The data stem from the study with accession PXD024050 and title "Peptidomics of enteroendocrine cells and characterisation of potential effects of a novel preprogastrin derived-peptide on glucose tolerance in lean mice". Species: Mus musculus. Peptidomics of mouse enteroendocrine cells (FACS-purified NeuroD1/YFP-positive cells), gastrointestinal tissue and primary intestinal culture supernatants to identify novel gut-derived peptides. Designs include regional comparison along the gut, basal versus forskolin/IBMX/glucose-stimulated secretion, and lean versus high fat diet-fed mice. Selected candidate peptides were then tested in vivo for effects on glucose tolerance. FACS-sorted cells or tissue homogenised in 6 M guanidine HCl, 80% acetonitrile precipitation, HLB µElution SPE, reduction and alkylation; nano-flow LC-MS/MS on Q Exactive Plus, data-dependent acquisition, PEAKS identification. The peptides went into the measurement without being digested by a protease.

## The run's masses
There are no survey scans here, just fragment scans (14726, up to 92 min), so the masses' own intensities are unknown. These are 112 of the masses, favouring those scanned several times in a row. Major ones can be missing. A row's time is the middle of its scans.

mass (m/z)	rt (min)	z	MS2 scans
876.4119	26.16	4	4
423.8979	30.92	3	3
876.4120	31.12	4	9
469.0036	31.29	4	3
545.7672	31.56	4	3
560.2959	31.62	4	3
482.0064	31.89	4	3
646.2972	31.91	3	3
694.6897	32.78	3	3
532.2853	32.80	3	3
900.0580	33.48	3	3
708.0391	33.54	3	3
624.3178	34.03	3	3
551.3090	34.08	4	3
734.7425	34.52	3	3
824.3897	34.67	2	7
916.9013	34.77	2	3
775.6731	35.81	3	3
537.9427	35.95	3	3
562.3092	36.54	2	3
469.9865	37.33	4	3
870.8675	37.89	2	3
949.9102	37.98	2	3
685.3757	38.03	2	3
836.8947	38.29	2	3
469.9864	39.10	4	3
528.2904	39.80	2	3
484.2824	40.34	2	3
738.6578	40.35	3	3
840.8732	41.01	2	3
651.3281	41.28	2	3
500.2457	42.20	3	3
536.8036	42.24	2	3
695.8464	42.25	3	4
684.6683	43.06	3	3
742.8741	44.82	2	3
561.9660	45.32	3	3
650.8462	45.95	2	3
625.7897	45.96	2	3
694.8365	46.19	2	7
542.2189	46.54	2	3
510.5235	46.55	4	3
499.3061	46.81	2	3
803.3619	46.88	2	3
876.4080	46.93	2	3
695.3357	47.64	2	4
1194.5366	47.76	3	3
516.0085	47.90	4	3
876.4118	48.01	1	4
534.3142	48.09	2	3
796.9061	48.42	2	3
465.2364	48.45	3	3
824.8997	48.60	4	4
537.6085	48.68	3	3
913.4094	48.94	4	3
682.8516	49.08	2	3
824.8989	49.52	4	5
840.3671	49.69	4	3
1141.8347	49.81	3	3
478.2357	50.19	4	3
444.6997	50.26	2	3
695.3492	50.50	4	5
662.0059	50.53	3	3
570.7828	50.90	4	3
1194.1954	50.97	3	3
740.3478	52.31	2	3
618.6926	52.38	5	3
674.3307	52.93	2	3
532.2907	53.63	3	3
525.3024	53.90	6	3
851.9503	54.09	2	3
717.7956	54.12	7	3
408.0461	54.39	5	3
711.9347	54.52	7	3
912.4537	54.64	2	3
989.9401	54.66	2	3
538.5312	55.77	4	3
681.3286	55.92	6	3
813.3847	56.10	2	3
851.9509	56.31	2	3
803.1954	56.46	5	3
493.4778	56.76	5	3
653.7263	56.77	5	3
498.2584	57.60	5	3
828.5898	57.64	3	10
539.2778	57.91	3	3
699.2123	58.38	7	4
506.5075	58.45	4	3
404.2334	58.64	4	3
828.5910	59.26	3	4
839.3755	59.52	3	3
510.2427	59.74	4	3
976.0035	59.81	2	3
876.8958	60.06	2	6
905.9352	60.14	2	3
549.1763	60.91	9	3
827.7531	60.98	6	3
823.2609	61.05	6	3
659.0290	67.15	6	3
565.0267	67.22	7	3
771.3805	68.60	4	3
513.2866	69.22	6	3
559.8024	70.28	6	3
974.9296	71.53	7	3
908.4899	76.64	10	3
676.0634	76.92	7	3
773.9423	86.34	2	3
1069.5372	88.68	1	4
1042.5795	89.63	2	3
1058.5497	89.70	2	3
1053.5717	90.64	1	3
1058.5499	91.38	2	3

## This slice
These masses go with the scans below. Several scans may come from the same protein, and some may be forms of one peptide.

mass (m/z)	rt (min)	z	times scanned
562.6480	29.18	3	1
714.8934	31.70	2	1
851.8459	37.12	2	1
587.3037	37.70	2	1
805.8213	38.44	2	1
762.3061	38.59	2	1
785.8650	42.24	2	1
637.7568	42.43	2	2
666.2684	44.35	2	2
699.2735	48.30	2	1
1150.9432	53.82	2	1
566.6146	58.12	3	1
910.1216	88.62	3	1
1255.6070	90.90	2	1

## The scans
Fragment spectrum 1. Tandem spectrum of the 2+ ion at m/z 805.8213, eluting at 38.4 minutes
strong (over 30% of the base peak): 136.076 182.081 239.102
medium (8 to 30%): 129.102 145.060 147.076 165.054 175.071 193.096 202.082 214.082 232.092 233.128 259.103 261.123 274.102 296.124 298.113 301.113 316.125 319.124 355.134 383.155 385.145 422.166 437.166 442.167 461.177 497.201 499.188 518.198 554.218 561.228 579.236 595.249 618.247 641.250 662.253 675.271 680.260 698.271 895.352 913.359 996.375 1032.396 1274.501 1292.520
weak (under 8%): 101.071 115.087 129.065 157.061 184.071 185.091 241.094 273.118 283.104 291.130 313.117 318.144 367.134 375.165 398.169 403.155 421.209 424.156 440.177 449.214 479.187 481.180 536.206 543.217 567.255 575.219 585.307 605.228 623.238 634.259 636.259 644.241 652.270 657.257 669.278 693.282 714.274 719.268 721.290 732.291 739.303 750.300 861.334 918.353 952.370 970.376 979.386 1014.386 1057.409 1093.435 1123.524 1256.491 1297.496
Marked peaks: Imm-Y (136.076); int SG (145.060); a2 (147.076); b2-H2O (157.061); b2 (175.071); y1 (182.081); int GSG-H2O (184.071); int SP (185.091); int GSG (202.082); b3-H2O (214.082); b3 (232.092); int PY-CO (233.128); y2 (239.102); int GSGG (259.103); int PY (261.123); a4 (291.130); y3 (296.124); b4-H2O (301.113); int PYG (318.144); b4 (319.124); int PYGG (375.165); y4 (383.155); b5-H2O (398.169); y5-H2O (422.166); y5 (440.177); y6-H2O (479.187); y6 (497.201); y7-H2O (536.206); y7 (554.218); b6-H2O (561.228); b6 (579.236); int PYGGGY (595.249); b7-H2O (618.247); y8-H2O (623.238); b7 (636.259); y8 (641.250); b8-H2O (675.271); y9-H2O (680.260); b8 (693.282); y9 (698.271); b9-H2O (732.291); b9 (750.300); y10 (861.334); b10-H2O (895.352); b10 (913.359); y11 (918.353); b11-H2O (952.370); y13-H2O (1014.386); y13 (1032.396); b12 (1057.409); y15-H2O (1274.501); y15 (1292.520); b16-H2O (1297.496)
Shortlist:
1) SSGSPYGGGYGSGGGSGGY, probability 0.99
From: Heterogeneous nuclear ribonucleoprotein A3 (Hnrnpa3, Q8BG05)

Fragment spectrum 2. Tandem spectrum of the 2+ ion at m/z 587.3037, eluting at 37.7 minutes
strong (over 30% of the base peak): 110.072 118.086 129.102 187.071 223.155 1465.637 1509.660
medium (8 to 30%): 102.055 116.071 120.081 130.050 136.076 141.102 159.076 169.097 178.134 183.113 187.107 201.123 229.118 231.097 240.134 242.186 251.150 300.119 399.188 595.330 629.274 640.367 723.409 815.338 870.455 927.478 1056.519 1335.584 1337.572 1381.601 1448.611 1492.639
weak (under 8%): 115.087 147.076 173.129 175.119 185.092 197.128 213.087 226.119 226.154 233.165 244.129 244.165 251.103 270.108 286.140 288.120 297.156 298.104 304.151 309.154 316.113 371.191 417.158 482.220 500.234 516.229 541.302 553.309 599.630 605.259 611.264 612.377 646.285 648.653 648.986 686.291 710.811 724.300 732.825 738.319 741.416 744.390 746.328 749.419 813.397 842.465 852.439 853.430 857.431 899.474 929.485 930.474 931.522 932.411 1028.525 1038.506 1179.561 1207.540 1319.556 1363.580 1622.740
Marked peaks: Imm-E (102.055); y1 (118.086); y2-H2O (229.118); b2 (242.186); y3-H2O (286.140); y3 (304.151); y5-H2O (516.229); b5 (541.302); b6 (640.367); b7-H2O (723.409); b7 (741.416); a8 (842.465); b8-H2O (852.439); b8-NH3 (853.430); b8 (870.455); b9 (927.478); y9 (932.411); a10 (1028.525); b10-H2O (1038.506); b10 (1056.519)
Shortlist:
1) KLPSDVTEGEV, probability 0.98
From: Polypyrimidine tract-binding protein 1 (Ptbp1, P17225)

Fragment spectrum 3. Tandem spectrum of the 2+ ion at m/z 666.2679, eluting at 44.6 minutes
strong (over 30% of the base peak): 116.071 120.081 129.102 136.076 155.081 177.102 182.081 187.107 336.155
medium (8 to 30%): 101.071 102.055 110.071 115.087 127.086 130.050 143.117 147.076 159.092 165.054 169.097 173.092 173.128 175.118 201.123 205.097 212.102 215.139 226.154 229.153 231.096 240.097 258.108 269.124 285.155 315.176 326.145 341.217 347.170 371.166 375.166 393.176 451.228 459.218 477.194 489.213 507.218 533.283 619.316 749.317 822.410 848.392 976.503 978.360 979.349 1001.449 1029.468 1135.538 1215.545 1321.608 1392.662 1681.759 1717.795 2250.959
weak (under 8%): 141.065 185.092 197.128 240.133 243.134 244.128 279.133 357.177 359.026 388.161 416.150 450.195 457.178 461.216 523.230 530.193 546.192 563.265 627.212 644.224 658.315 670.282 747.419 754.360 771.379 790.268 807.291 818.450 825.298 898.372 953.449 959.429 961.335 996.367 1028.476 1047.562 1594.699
Marked peaks: Imm-F (120.081); Imm-Y (136.076); a2 (177.102); y1 (182.081); b2 (205.097); int GGP (212.102); int GGGP (269.124); y3 (336.155); y4-H2O (375.166); y4 (393.176); b5-H2O (416.150); y5 (450.195); y6 (507.218); b7-H2O (530.193); y7 (670.282); y10 (898.372); b12-H2O (978.360); b12-NH3 (979.349)
Shortlist:
1) GFGGDGGNYGGGPGY, probability 0.99
From: Heterogeneous nuclear ribonucleoprotein A3 (Hnrnpa3, Q8BG05)

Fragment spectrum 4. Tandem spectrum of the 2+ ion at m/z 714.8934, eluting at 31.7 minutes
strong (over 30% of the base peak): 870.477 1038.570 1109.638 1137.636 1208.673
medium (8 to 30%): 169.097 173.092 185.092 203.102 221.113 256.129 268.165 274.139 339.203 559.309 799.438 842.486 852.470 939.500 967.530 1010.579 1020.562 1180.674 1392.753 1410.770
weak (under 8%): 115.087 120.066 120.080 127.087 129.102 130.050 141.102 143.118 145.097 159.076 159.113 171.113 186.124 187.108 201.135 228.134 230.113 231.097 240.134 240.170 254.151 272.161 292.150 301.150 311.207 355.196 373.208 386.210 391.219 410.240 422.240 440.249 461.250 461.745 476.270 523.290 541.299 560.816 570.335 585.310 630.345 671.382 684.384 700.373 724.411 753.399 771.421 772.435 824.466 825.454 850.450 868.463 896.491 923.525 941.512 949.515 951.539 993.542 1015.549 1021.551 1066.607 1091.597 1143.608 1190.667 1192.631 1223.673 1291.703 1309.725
Marked peaks: y1 (120.066); int AV-CO (143.118); int AT-CO (145.097); a2 (159.113); b2-H2O (169.097); int AV (171.113); int AT (173.092); b2 (187.108); y2-H2O (203.102); y2 (221.113); int VQ (228.134); int TQ (230.113); int APA (240.134); int VAT-H2O (254.151); b3-H2O (268.165); int VAT (272.161); y3-H2O (274.139); y3 (292.150); int TQA (301.150); int APAV (339.203); y4-H2O (373.208); y4 (391.219); int PAVAT (440.249); y6-H2O (541.299); y6 (559.309); b5 (570.335); y7 (630.345); b6 (671.382); b7 (799.438); a8 (842.486); b8-H2O (852.470); b8 (870.477); b9-H2O (949.515); b9 (967.530); a10 (1010.579); y10 (1015.549); b10-H2O (1020.562); b10-NH3 (1021.551); b10 (1038.570); a11 (1109.638); b11 (1137.636); y11 (1143.608); a12 (1180.674); b12-H2O (1190.667); b12 (1208.673); b13-H2O (1291.703); b13 (1309.725)
Shortlist:
1) VSVQRTQAPAVATT, probability 0.99
From: Small ribosomal subunit protein uS5 (Rps2, P25444)

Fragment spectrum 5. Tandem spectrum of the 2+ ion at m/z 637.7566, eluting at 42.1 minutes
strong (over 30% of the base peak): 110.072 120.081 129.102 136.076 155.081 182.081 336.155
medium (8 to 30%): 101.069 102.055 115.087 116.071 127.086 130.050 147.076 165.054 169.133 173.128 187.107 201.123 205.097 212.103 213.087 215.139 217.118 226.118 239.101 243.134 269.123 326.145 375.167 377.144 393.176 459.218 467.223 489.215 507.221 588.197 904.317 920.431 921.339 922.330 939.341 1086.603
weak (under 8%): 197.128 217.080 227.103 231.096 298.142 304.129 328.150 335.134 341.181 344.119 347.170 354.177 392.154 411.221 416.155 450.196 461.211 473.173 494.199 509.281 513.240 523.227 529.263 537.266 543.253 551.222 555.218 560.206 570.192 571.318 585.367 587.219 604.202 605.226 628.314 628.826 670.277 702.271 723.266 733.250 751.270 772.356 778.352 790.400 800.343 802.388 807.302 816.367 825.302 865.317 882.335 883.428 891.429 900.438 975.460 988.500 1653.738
Compared with scan 3, the neutral mass is about 57.02 Da lighter. The peaks in common include that scan's y1, y3, y4, y5, y6 and y7.
Marked peaks: Imm-F (120.081); Imm-Y (136.076); y1 (182.081); b2 (205.097); int GGP (212.103); y2 (239.101); int GGGP (269.123); int GNY (335.134); y3 (336.155); int DGGN (344.119); y4-H2O (375.167); b4 (377.144); int GGNY (392.154); y4 (393.176); b5-H2O (416.155); y5 (450.196); b6-H2O (473.173); y6 (507.221); b7-H2O (587.219); b7-NH3 (588.197); b7 (605.226); y7 (670.277); b8-NH3 (751.270); b9-H2O (807.302); b9 (825.302); b10-NH3 (865.317); b10 (882.335); b11-H2O (921.339); b11-NH3 (922.330)
Shortlist:
1) FGGDGGNYGGGPGY, probability 0.99
From: Heterogeneous nuclear ribonucleoprotein A3 (Hnrnpa3, Q8BG05)

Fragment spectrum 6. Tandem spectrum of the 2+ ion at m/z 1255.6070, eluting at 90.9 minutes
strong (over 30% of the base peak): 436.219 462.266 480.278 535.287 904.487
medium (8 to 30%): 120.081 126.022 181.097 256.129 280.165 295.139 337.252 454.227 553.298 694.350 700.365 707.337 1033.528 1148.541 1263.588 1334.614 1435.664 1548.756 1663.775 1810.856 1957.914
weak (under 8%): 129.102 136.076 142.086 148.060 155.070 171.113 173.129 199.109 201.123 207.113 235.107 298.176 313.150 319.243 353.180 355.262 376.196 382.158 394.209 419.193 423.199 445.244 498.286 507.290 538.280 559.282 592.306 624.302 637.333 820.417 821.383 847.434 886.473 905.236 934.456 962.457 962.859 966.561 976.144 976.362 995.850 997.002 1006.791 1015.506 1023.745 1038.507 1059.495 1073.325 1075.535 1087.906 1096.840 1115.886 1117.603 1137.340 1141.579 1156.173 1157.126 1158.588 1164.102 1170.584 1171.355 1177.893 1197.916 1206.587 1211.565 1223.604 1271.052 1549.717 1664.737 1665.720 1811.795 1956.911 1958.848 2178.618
Marked peaks: Imm-F (120.081); b1 (142.086); y1 (148.060); int LG (171.113); int TV-CO (173.129); int PT-H2O (181.097); int PT (199.109); int TV (201.123); int SF-CO (207.113); int SF (235.107); b2 (256.129); int PTV-H2O (280.165); int NPT-H2O (295.139); int PTV (298.176); int NPT (313.150); b3 (353.180); y3 (382.158); int VFF (394.209); b4-H2O (436.219); int PTVF (445.244); b4 (454.227); b5-H2O (535.287); b5 (553.298); y5 (637.333); y6 (694.350); b6 (700.365); int PTVFFD (707.337); b7 (847.434); y8-H2O (886.473); y8 (904.487); b8 (962.457); b18^2 (1015.506); y9 (1033.528); b9 (1075.535); y10 (1148.541); b10-H2O (1158.588); y11 (1263.588); y12 (1334.614); y13 (1435.664); y14 (1548.756); y15 (1663.775); y16 (1810.856); y17 (1957.914)
Shortlist:
1) [Acetyl]-VNPTVFFDITADDEPLGRVSFE, probability 0.99
From: Peptidyl-prolyl cis-trans isomerase A (Ppia, P17742)

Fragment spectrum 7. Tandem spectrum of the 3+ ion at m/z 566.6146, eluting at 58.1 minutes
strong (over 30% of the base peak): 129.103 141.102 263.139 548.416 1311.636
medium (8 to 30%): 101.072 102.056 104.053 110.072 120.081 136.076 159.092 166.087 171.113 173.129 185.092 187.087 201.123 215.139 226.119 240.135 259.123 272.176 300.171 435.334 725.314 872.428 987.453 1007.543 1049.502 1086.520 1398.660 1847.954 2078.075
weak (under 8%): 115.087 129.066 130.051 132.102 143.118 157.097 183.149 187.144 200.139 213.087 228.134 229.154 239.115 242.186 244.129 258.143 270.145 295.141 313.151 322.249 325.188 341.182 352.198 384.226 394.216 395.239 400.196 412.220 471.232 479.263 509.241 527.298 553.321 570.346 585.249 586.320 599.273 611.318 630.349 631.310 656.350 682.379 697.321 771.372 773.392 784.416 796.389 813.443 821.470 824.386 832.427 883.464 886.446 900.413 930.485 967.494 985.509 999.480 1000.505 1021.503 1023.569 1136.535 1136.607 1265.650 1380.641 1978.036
Marked peaks: Imm-Q (101.072); Imm-E (102.056); Imm-H (110.072); Imm-F (120.081); Imm-W (159.092); y1 (166.087); y2 (263.139); a2 (272.176); int SPQ-H2O (295.141); b2 (300.171); int SPQ (313.151); int PQV (325.188); int GKAH (394.216); y3 (400.196); int SPQV (412.220); y4 (471.232); y11-NH3^2 (599.273); y6 (656.350); y7 (771.372); y8 (900.413); y9 (987.453); y10 (1086.520); y12 (1311.636); y13-H2O (1380.641); y13 (1398.660)
Shortlist:
1) LWSPQVSEDGKAHPF, probability 0.99
From: PDZ and LIM domain protein 3 (Pdlim3, O70209)

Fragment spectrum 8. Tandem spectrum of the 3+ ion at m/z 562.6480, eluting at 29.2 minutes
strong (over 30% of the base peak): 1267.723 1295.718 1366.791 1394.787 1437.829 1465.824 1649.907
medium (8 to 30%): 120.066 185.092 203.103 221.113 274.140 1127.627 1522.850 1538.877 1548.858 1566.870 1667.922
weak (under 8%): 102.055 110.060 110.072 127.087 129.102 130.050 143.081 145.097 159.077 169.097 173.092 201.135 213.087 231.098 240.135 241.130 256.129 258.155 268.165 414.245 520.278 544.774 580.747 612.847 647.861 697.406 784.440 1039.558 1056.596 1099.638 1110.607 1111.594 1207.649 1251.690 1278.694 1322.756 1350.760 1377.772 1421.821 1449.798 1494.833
Against scan 4, this peptide measures about 257.15 Da heavier. The peaks in common include that scan's y1 and y2. Moved by the same mass: that scan's b7 to 1056.596 (b9 here), b8 to 1127.627 (b10 here), b10 to 1295.718 (b12 here), b11 to 1394.787 (b13 here), b12 to 1465.824 (b14 here).
Marked peaks: y1-H2O (102.055); y1 (120.066); int AT-CO (145.097); int AP (169.097); int AT (173.092); y2-H2O (203.103); y2 (221.113); int APA (240.135); b2-NH3 (241.130); b2 (258.155); int PAV (268.165); y3-H2O (274.140); b7^2 (414.245); b11^2 (612.847); b9-NH3 (1039.558); b9 (1056.596); a10 (1099.638); b10-NH3 (1110.607); b10 (1127.627); b11-NH3 (1207.649); a12 (1267.723); b12-NH3 (1278.694); b12 (1295.718); a13 (1366.791); b13-NH3 (1377.772); b13 (1394.787); a14 (1437.829); b14 (1465.824); a15 (1538.877); b15-H2O (1548.858); b15 (1566.870)
Shortlist:
1) TRVSVQRTQAPAVATT, probability 0.99
From: Small ribosomal subunit protein uS5 (Rps2, P25444)

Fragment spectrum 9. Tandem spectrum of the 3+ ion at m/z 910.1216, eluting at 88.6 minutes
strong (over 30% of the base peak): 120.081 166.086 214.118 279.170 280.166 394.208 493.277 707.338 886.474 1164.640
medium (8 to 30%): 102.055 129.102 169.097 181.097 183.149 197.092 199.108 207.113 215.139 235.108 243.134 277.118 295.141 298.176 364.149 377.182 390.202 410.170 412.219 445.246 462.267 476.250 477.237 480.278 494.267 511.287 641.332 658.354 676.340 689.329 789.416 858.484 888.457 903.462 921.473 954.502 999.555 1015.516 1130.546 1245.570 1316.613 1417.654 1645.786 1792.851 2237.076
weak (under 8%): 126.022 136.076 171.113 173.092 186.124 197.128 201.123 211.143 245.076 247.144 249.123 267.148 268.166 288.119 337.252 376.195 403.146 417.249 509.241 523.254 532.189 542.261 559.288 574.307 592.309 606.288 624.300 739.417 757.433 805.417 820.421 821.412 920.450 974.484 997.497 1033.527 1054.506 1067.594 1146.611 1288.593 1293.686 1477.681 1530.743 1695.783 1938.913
Marked peaks: Imm-E (102.055); Imm-F (120.081); y1 (166.086); int LG (171.113); int TA (173.092); int PT-H2O (181.097); int PL-CO (183.149); a2 (186.124); b2-NH3 (197.092); int IT-H2O (197.128); int PT (199.108); int TV (201.123); int SF-CO (207.113); int PL (211.143); b2 (214.118); int IT (215.139); int SF (235.108); int EL (243.134); int DE (245.076); int VF (247.144); int FE-CO (249.123); int PLG (268.166); int FE (277.118); y2 (279.170); int PTV-H2O (280.166); int TAD (288.119); int PTV (298.176); int SFE (364.149); y3-H2O (390.202); b4-H2O (394.208); int TADD (403.146); int FFD (410.170); b4 (412.219); int PTVF (445.246); int FDIT (477.237); b5-H2O (493.277); int VFFD (509.241); b5 (511.287); int FFDI (523.254); y10-NH3^2 (574.307); int PTVFF (592.309); y5-H2O (624.300); b6-NH3 (641.332); b6 (658.354); int PTVFFD (707.338); b7 (805.417); b8 (920.450); y8 (954.502); b9-H2O (1015.516); b9 (1033.527); y9 (1067.594); y10 (1164.640); y11 (1293.686); b13-H2O (1417.654)
Shortlist:
1) VNPTVFFDITADDEPLGRVSFELF, probability 0.99
From: Peptidyl-prolyl cis-trans isomerase A (Ppia, P17742)

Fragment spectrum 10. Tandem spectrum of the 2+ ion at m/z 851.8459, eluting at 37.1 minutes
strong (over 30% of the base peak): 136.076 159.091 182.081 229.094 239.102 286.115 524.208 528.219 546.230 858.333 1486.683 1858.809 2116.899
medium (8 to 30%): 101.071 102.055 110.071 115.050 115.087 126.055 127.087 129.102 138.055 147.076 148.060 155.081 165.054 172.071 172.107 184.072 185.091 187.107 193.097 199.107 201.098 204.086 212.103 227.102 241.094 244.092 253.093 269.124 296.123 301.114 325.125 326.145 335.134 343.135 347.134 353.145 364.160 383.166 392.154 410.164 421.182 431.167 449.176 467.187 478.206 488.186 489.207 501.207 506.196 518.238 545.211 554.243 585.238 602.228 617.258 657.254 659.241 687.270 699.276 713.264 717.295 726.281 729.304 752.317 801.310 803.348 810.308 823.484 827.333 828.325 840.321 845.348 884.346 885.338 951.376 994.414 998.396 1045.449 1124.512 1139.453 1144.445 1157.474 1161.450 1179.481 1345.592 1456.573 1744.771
Marked peaks: Imm-Q (101.071); b2 (115.050); int GP-CO (127.087); Imm-Y (136.076); int GP (155.081); b3 (172.071); y1 (182.081); a4 (201.098); int GGP (212.103); b4 (229.094); y2 (239.102); int GGGP (269.124); y3 (296.123); b5 (326.145); y4-H2O (335.134); y4 (353.145); b6 (383.166); int GYGN (392.154); y5 (410.164); y6 (467.187); int PGYGN (489.207); a7 (518.238); y7 (524.208); b7-H2O (528.219); b7 (546.230); b8-H2O (585.238); y8 (687.270); b9-H2O (699.276); b9 (717.295); y10 (801.310); b10-H2O (827.333); b10-NH3 (828.325); b10 (845.348); y11 (858.333); b11-NH3 (885.338); b13-H2O (998.396); b14 (1179.481)
Shortlist:
1) GGGGPGYGNQGGGYGGGGGGY, probability 0.99
From: Heterogeneous nuclear ribonucleoprotein A3 (Hnrnpa3, Q8BG05)

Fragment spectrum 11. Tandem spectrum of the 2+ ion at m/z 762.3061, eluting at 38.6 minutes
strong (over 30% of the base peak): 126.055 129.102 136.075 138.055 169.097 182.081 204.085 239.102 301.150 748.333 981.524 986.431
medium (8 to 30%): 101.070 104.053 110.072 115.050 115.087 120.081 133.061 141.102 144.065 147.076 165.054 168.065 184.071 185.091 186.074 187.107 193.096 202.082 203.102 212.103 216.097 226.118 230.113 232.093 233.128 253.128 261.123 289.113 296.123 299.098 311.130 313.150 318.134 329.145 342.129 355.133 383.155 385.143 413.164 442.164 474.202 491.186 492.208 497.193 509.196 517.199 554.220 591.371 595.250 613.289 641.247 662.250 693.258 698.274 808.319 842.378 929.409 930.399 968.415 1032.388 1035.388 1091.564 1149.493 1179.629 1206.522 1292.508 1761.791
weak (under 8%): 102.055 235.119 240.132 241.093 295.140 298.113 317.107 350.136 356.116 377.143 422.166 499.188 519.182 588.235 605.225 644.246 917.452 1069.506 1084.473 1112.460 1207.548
Relative to scan 1, this peptide measures about 87.03 Da lighter. Recurring here: that scan's y3, y4, y6, y7, y8, y9, y13 and y15. Shifted by that mass: scan 1's b4 to 232.093 (b3 here), b6 to 492.208 (b5 here).
Marked peaks: Imm-Y (136.075); y1 (182.081); int GSG-H2O (184.071); int GSG (202.082); b3 (232.093); y2 (239.102); y3 (296.123); a4 (301.150); b4-H2O (311.130); b4 (329.145); y4 (383.155); y5-H2O (422.166); b5-H2O (474.202); b5 (492.208); y6 (497.193); y7 (554.220); b7-H2O (588.235); int PYGGGY (595.250); y8 (641.247); y9 (698.274); b9-H2O (808.319); y13 (1032.388); y15 (1292.508)
Shortlist:
1) SGSPYGGGYGSGGGSGGY, probability 0.99
From: Heterogeneous nuclear ribonucleoprotein A3 (Hnrnpa3, Q8BG05)

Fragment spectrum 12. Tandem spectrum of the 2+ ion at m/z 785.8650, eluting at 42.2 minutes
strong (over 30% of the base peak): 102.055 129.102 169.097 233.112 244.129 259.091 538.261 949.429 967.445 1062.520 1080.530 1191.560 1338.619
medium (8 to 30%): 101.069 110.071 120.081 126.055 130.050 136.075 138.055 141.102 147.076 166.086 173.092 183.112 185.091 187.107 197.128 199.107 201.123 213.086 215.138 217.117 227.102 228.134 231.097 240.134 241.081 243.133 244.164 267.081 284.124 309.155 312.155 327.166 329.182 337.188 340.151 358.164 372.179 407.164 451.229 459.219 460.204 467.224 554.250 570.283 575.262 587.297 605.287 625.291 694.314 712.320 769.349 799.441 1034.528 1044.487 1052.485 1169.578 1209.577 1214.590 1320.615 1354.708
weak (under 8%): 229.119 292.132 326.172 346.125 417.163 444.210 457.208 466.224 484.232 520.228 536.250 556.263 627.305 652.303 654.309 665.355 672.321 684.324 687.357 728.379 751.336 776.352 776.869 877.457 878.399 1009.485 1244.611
Marked peaks: Imm-E (102.055); a2 (141.102); b2 (169.097); y2 (233.112); int IEE (372.179); b6 (467.224); b7 (538.261); b8 (625.291); b9-H2O (694.314); b9 (712.320); b10-H2O (751.336); b10 (769.349); precursor-H2O^2 (776.869); b12-H2O (949.429); b12 (967.445); b13-H2O (1062.520); b13 (1080.530); b14-H2O (1191.560); b14 (1209.577); b15-H2O (1320.615); b15 (1338.619)
Shortlist:
1) APPSGGASSGPTIEEVD, probability 0.90
2) PAPSGGASSGPTIEEVD, probability 0.10
From: Heat shock cognate 71 kDa protein (Hspa8, P63017)

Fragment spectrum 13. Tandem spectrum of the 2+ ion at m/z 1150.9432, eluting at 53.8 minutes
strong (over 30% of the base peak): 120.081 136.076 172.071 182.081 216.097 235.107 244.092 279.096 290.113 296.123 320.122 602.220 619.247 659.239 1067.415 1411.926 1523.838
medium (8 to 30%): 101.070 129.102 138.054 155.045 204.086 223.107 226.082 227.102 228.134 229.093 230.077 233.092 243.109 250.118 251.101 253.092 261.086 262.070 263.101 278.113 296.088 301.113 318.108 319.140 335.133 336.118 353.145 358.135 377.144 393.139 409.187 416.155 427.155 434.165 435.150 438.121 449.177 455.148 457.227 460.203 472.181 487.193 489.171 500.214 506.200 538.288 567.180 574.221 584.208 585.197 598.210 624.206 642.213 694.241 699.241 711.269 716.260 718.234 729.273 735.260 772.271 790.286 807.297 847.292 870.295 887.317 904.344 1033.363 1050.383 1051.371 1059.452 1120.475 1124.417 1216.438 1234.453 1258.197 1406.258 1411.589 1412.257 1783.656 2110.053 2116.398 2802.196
Marked peaks: Imm-F (120.081); Imm-Y (136.076); int GGG (172.071); y1 (182.081); a2 (216.097); b2-H2O (226.082); int GGN (229.093); b2 (244.092); y2-H2O (278.113); y2-NH3 (279.096); y2 (296.123); b3 (301.113); int GNF (319.140); int DFG (320.122); y3-H2O (335.133); y3-NH3 (336.118); y3 (353.145); b4 (358.135); int NDF (377.144); int YND (393.139); int NDFG (434.165); int GNYN (449.177); b5-NH3 (455.148); b5 (472.181); y4 (500.214); y5-NH3 (598.210); b6-NH3 (602.220); b6 (619.247); b7-NH3 (659.239); y6-H2O (711.269); b8-NH3 (716.260); y6 (729.273); b10-NH3 (887.317); b10 (904.344); b11-NH3 (1050.383); b11 (1067.415); b19-H2O (1783.656)
Shortlist:
1) NEGGNFGGGNYGGGGNYNDFGNY, probability 0.99
From: Heterogeneous nuclear ribonucleoprotein A3 (Hnrnpa3, Q8BG05)

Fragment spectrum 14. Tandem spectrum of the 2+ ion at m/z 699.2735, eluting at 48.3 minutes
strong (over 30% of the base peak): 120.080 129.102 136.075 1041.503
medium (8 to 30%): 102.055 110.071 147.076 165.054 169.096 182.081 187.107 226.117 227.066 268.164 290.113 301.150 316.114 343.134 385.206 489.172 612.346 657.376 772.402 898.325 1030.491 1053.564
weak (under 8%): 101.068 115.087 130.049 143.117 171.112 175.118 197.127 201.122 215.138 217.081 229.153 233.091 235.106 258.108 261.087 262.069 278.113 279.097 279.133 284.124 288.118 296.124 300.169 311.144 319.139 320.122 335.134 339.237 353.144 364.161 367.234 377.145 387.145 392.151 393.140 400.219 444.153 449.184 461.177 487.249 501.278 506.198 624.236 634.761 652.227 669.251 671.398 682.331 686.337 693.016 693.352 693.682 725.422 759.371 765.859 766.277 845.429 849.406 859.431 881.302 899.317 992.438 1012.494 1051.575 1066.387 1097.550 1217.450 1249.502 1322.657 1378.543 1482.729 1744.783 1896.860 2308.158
Against scan 13, the neutral mass is about 903.34 Da lighter. Shared peaks include that scan's y1, y2 and y3.
Marked peaks: Imm-F (120.080); Imm-Y (136.075); y1 (182.081); b3 (278.113); y2-NH3 (279.097); y2 (296.124); int FGN (319.139); int DFG (320.122); b4 (335.134); y3 (353.144); a5 (364.161); int NDF (377.145); b5 (392.151); int YND (393.140); b6-NH3 (489.172); b6 (506.198); b7-NH3 (652.227); b8-NH3 (766.277); b9-NH3 (881.302); b9 (898.325); y12-NH3 (1217.450)
Shortlist:
1) YGGGGNYNDFGNY, probability 0.99
From: Heterogeneous nuclear ribonucleoprotein A3 (Hnrnpa3, Q8BG05)

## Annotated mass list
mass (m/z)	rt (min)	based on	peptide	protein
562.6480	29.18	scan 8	TRVSVQRTQAPAVATT	Rps2
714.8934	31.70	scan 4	VSVQRTQAPAVATT	Rps2
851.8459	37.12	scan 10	GGGGPGYGNQGGGYGGGGGGY	Hnrnpa3
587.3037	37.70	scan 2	KLPSDVTEGEV	Ptbp1
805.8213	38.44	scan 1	SSGSPYGGGYGSGGGSGGY	Hnrnpa3
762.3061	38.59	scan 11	SGSPYGGGYGSGGGSGGY	Hnrnpa3
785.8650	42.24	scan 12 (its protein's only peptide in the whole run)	APPSGGASSGPTIEEVD	Hspa8 (rests on one peptide)
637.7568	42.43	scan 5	FGGDGGNYGGGPGY	Hnrnpa3
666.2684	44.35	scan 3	GFGGDGGNYGGGPGY	Hnrnpa3
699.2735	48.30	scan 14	YGGGGNYNDFGNY	Hnrnpa3
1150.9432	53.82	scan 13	NEGGNFGGGNYGGGGNYNDFGNY	Hnrnpa3
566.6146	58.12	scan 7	LWSPQVSEDGKAHPF	Pdlim3
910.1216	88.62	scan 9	VNPTVFFDITADDEPLGRVSFELF	Ppia
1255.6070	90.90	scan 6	[Acetyl]-VNPTVFFDITADDEPLGRVSFE	Ppia

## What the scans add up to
- Scans 1, 3, 5, 10, 11, 13 and 14: 7 peptides of Heterogeneous nuclear ribonucleoprotein A3 (Hnrnpa3, Q8BG05). These scans cover residues 269-283, 290-310, 314-336 and 356-374 of its 379 residues.
- Scans 4 and 8: 2 peptides of Small ribosomal subunit protein uS5 (Rps2, P25444). These scans cover residues 278-293 of its 293 residues.
- Scans 6 and 9: 2 peptides of Peptidyl-prolyl cis-trans isomerase A (Ppia, P17742). These scans cover residues 2-25 of its 164 residues.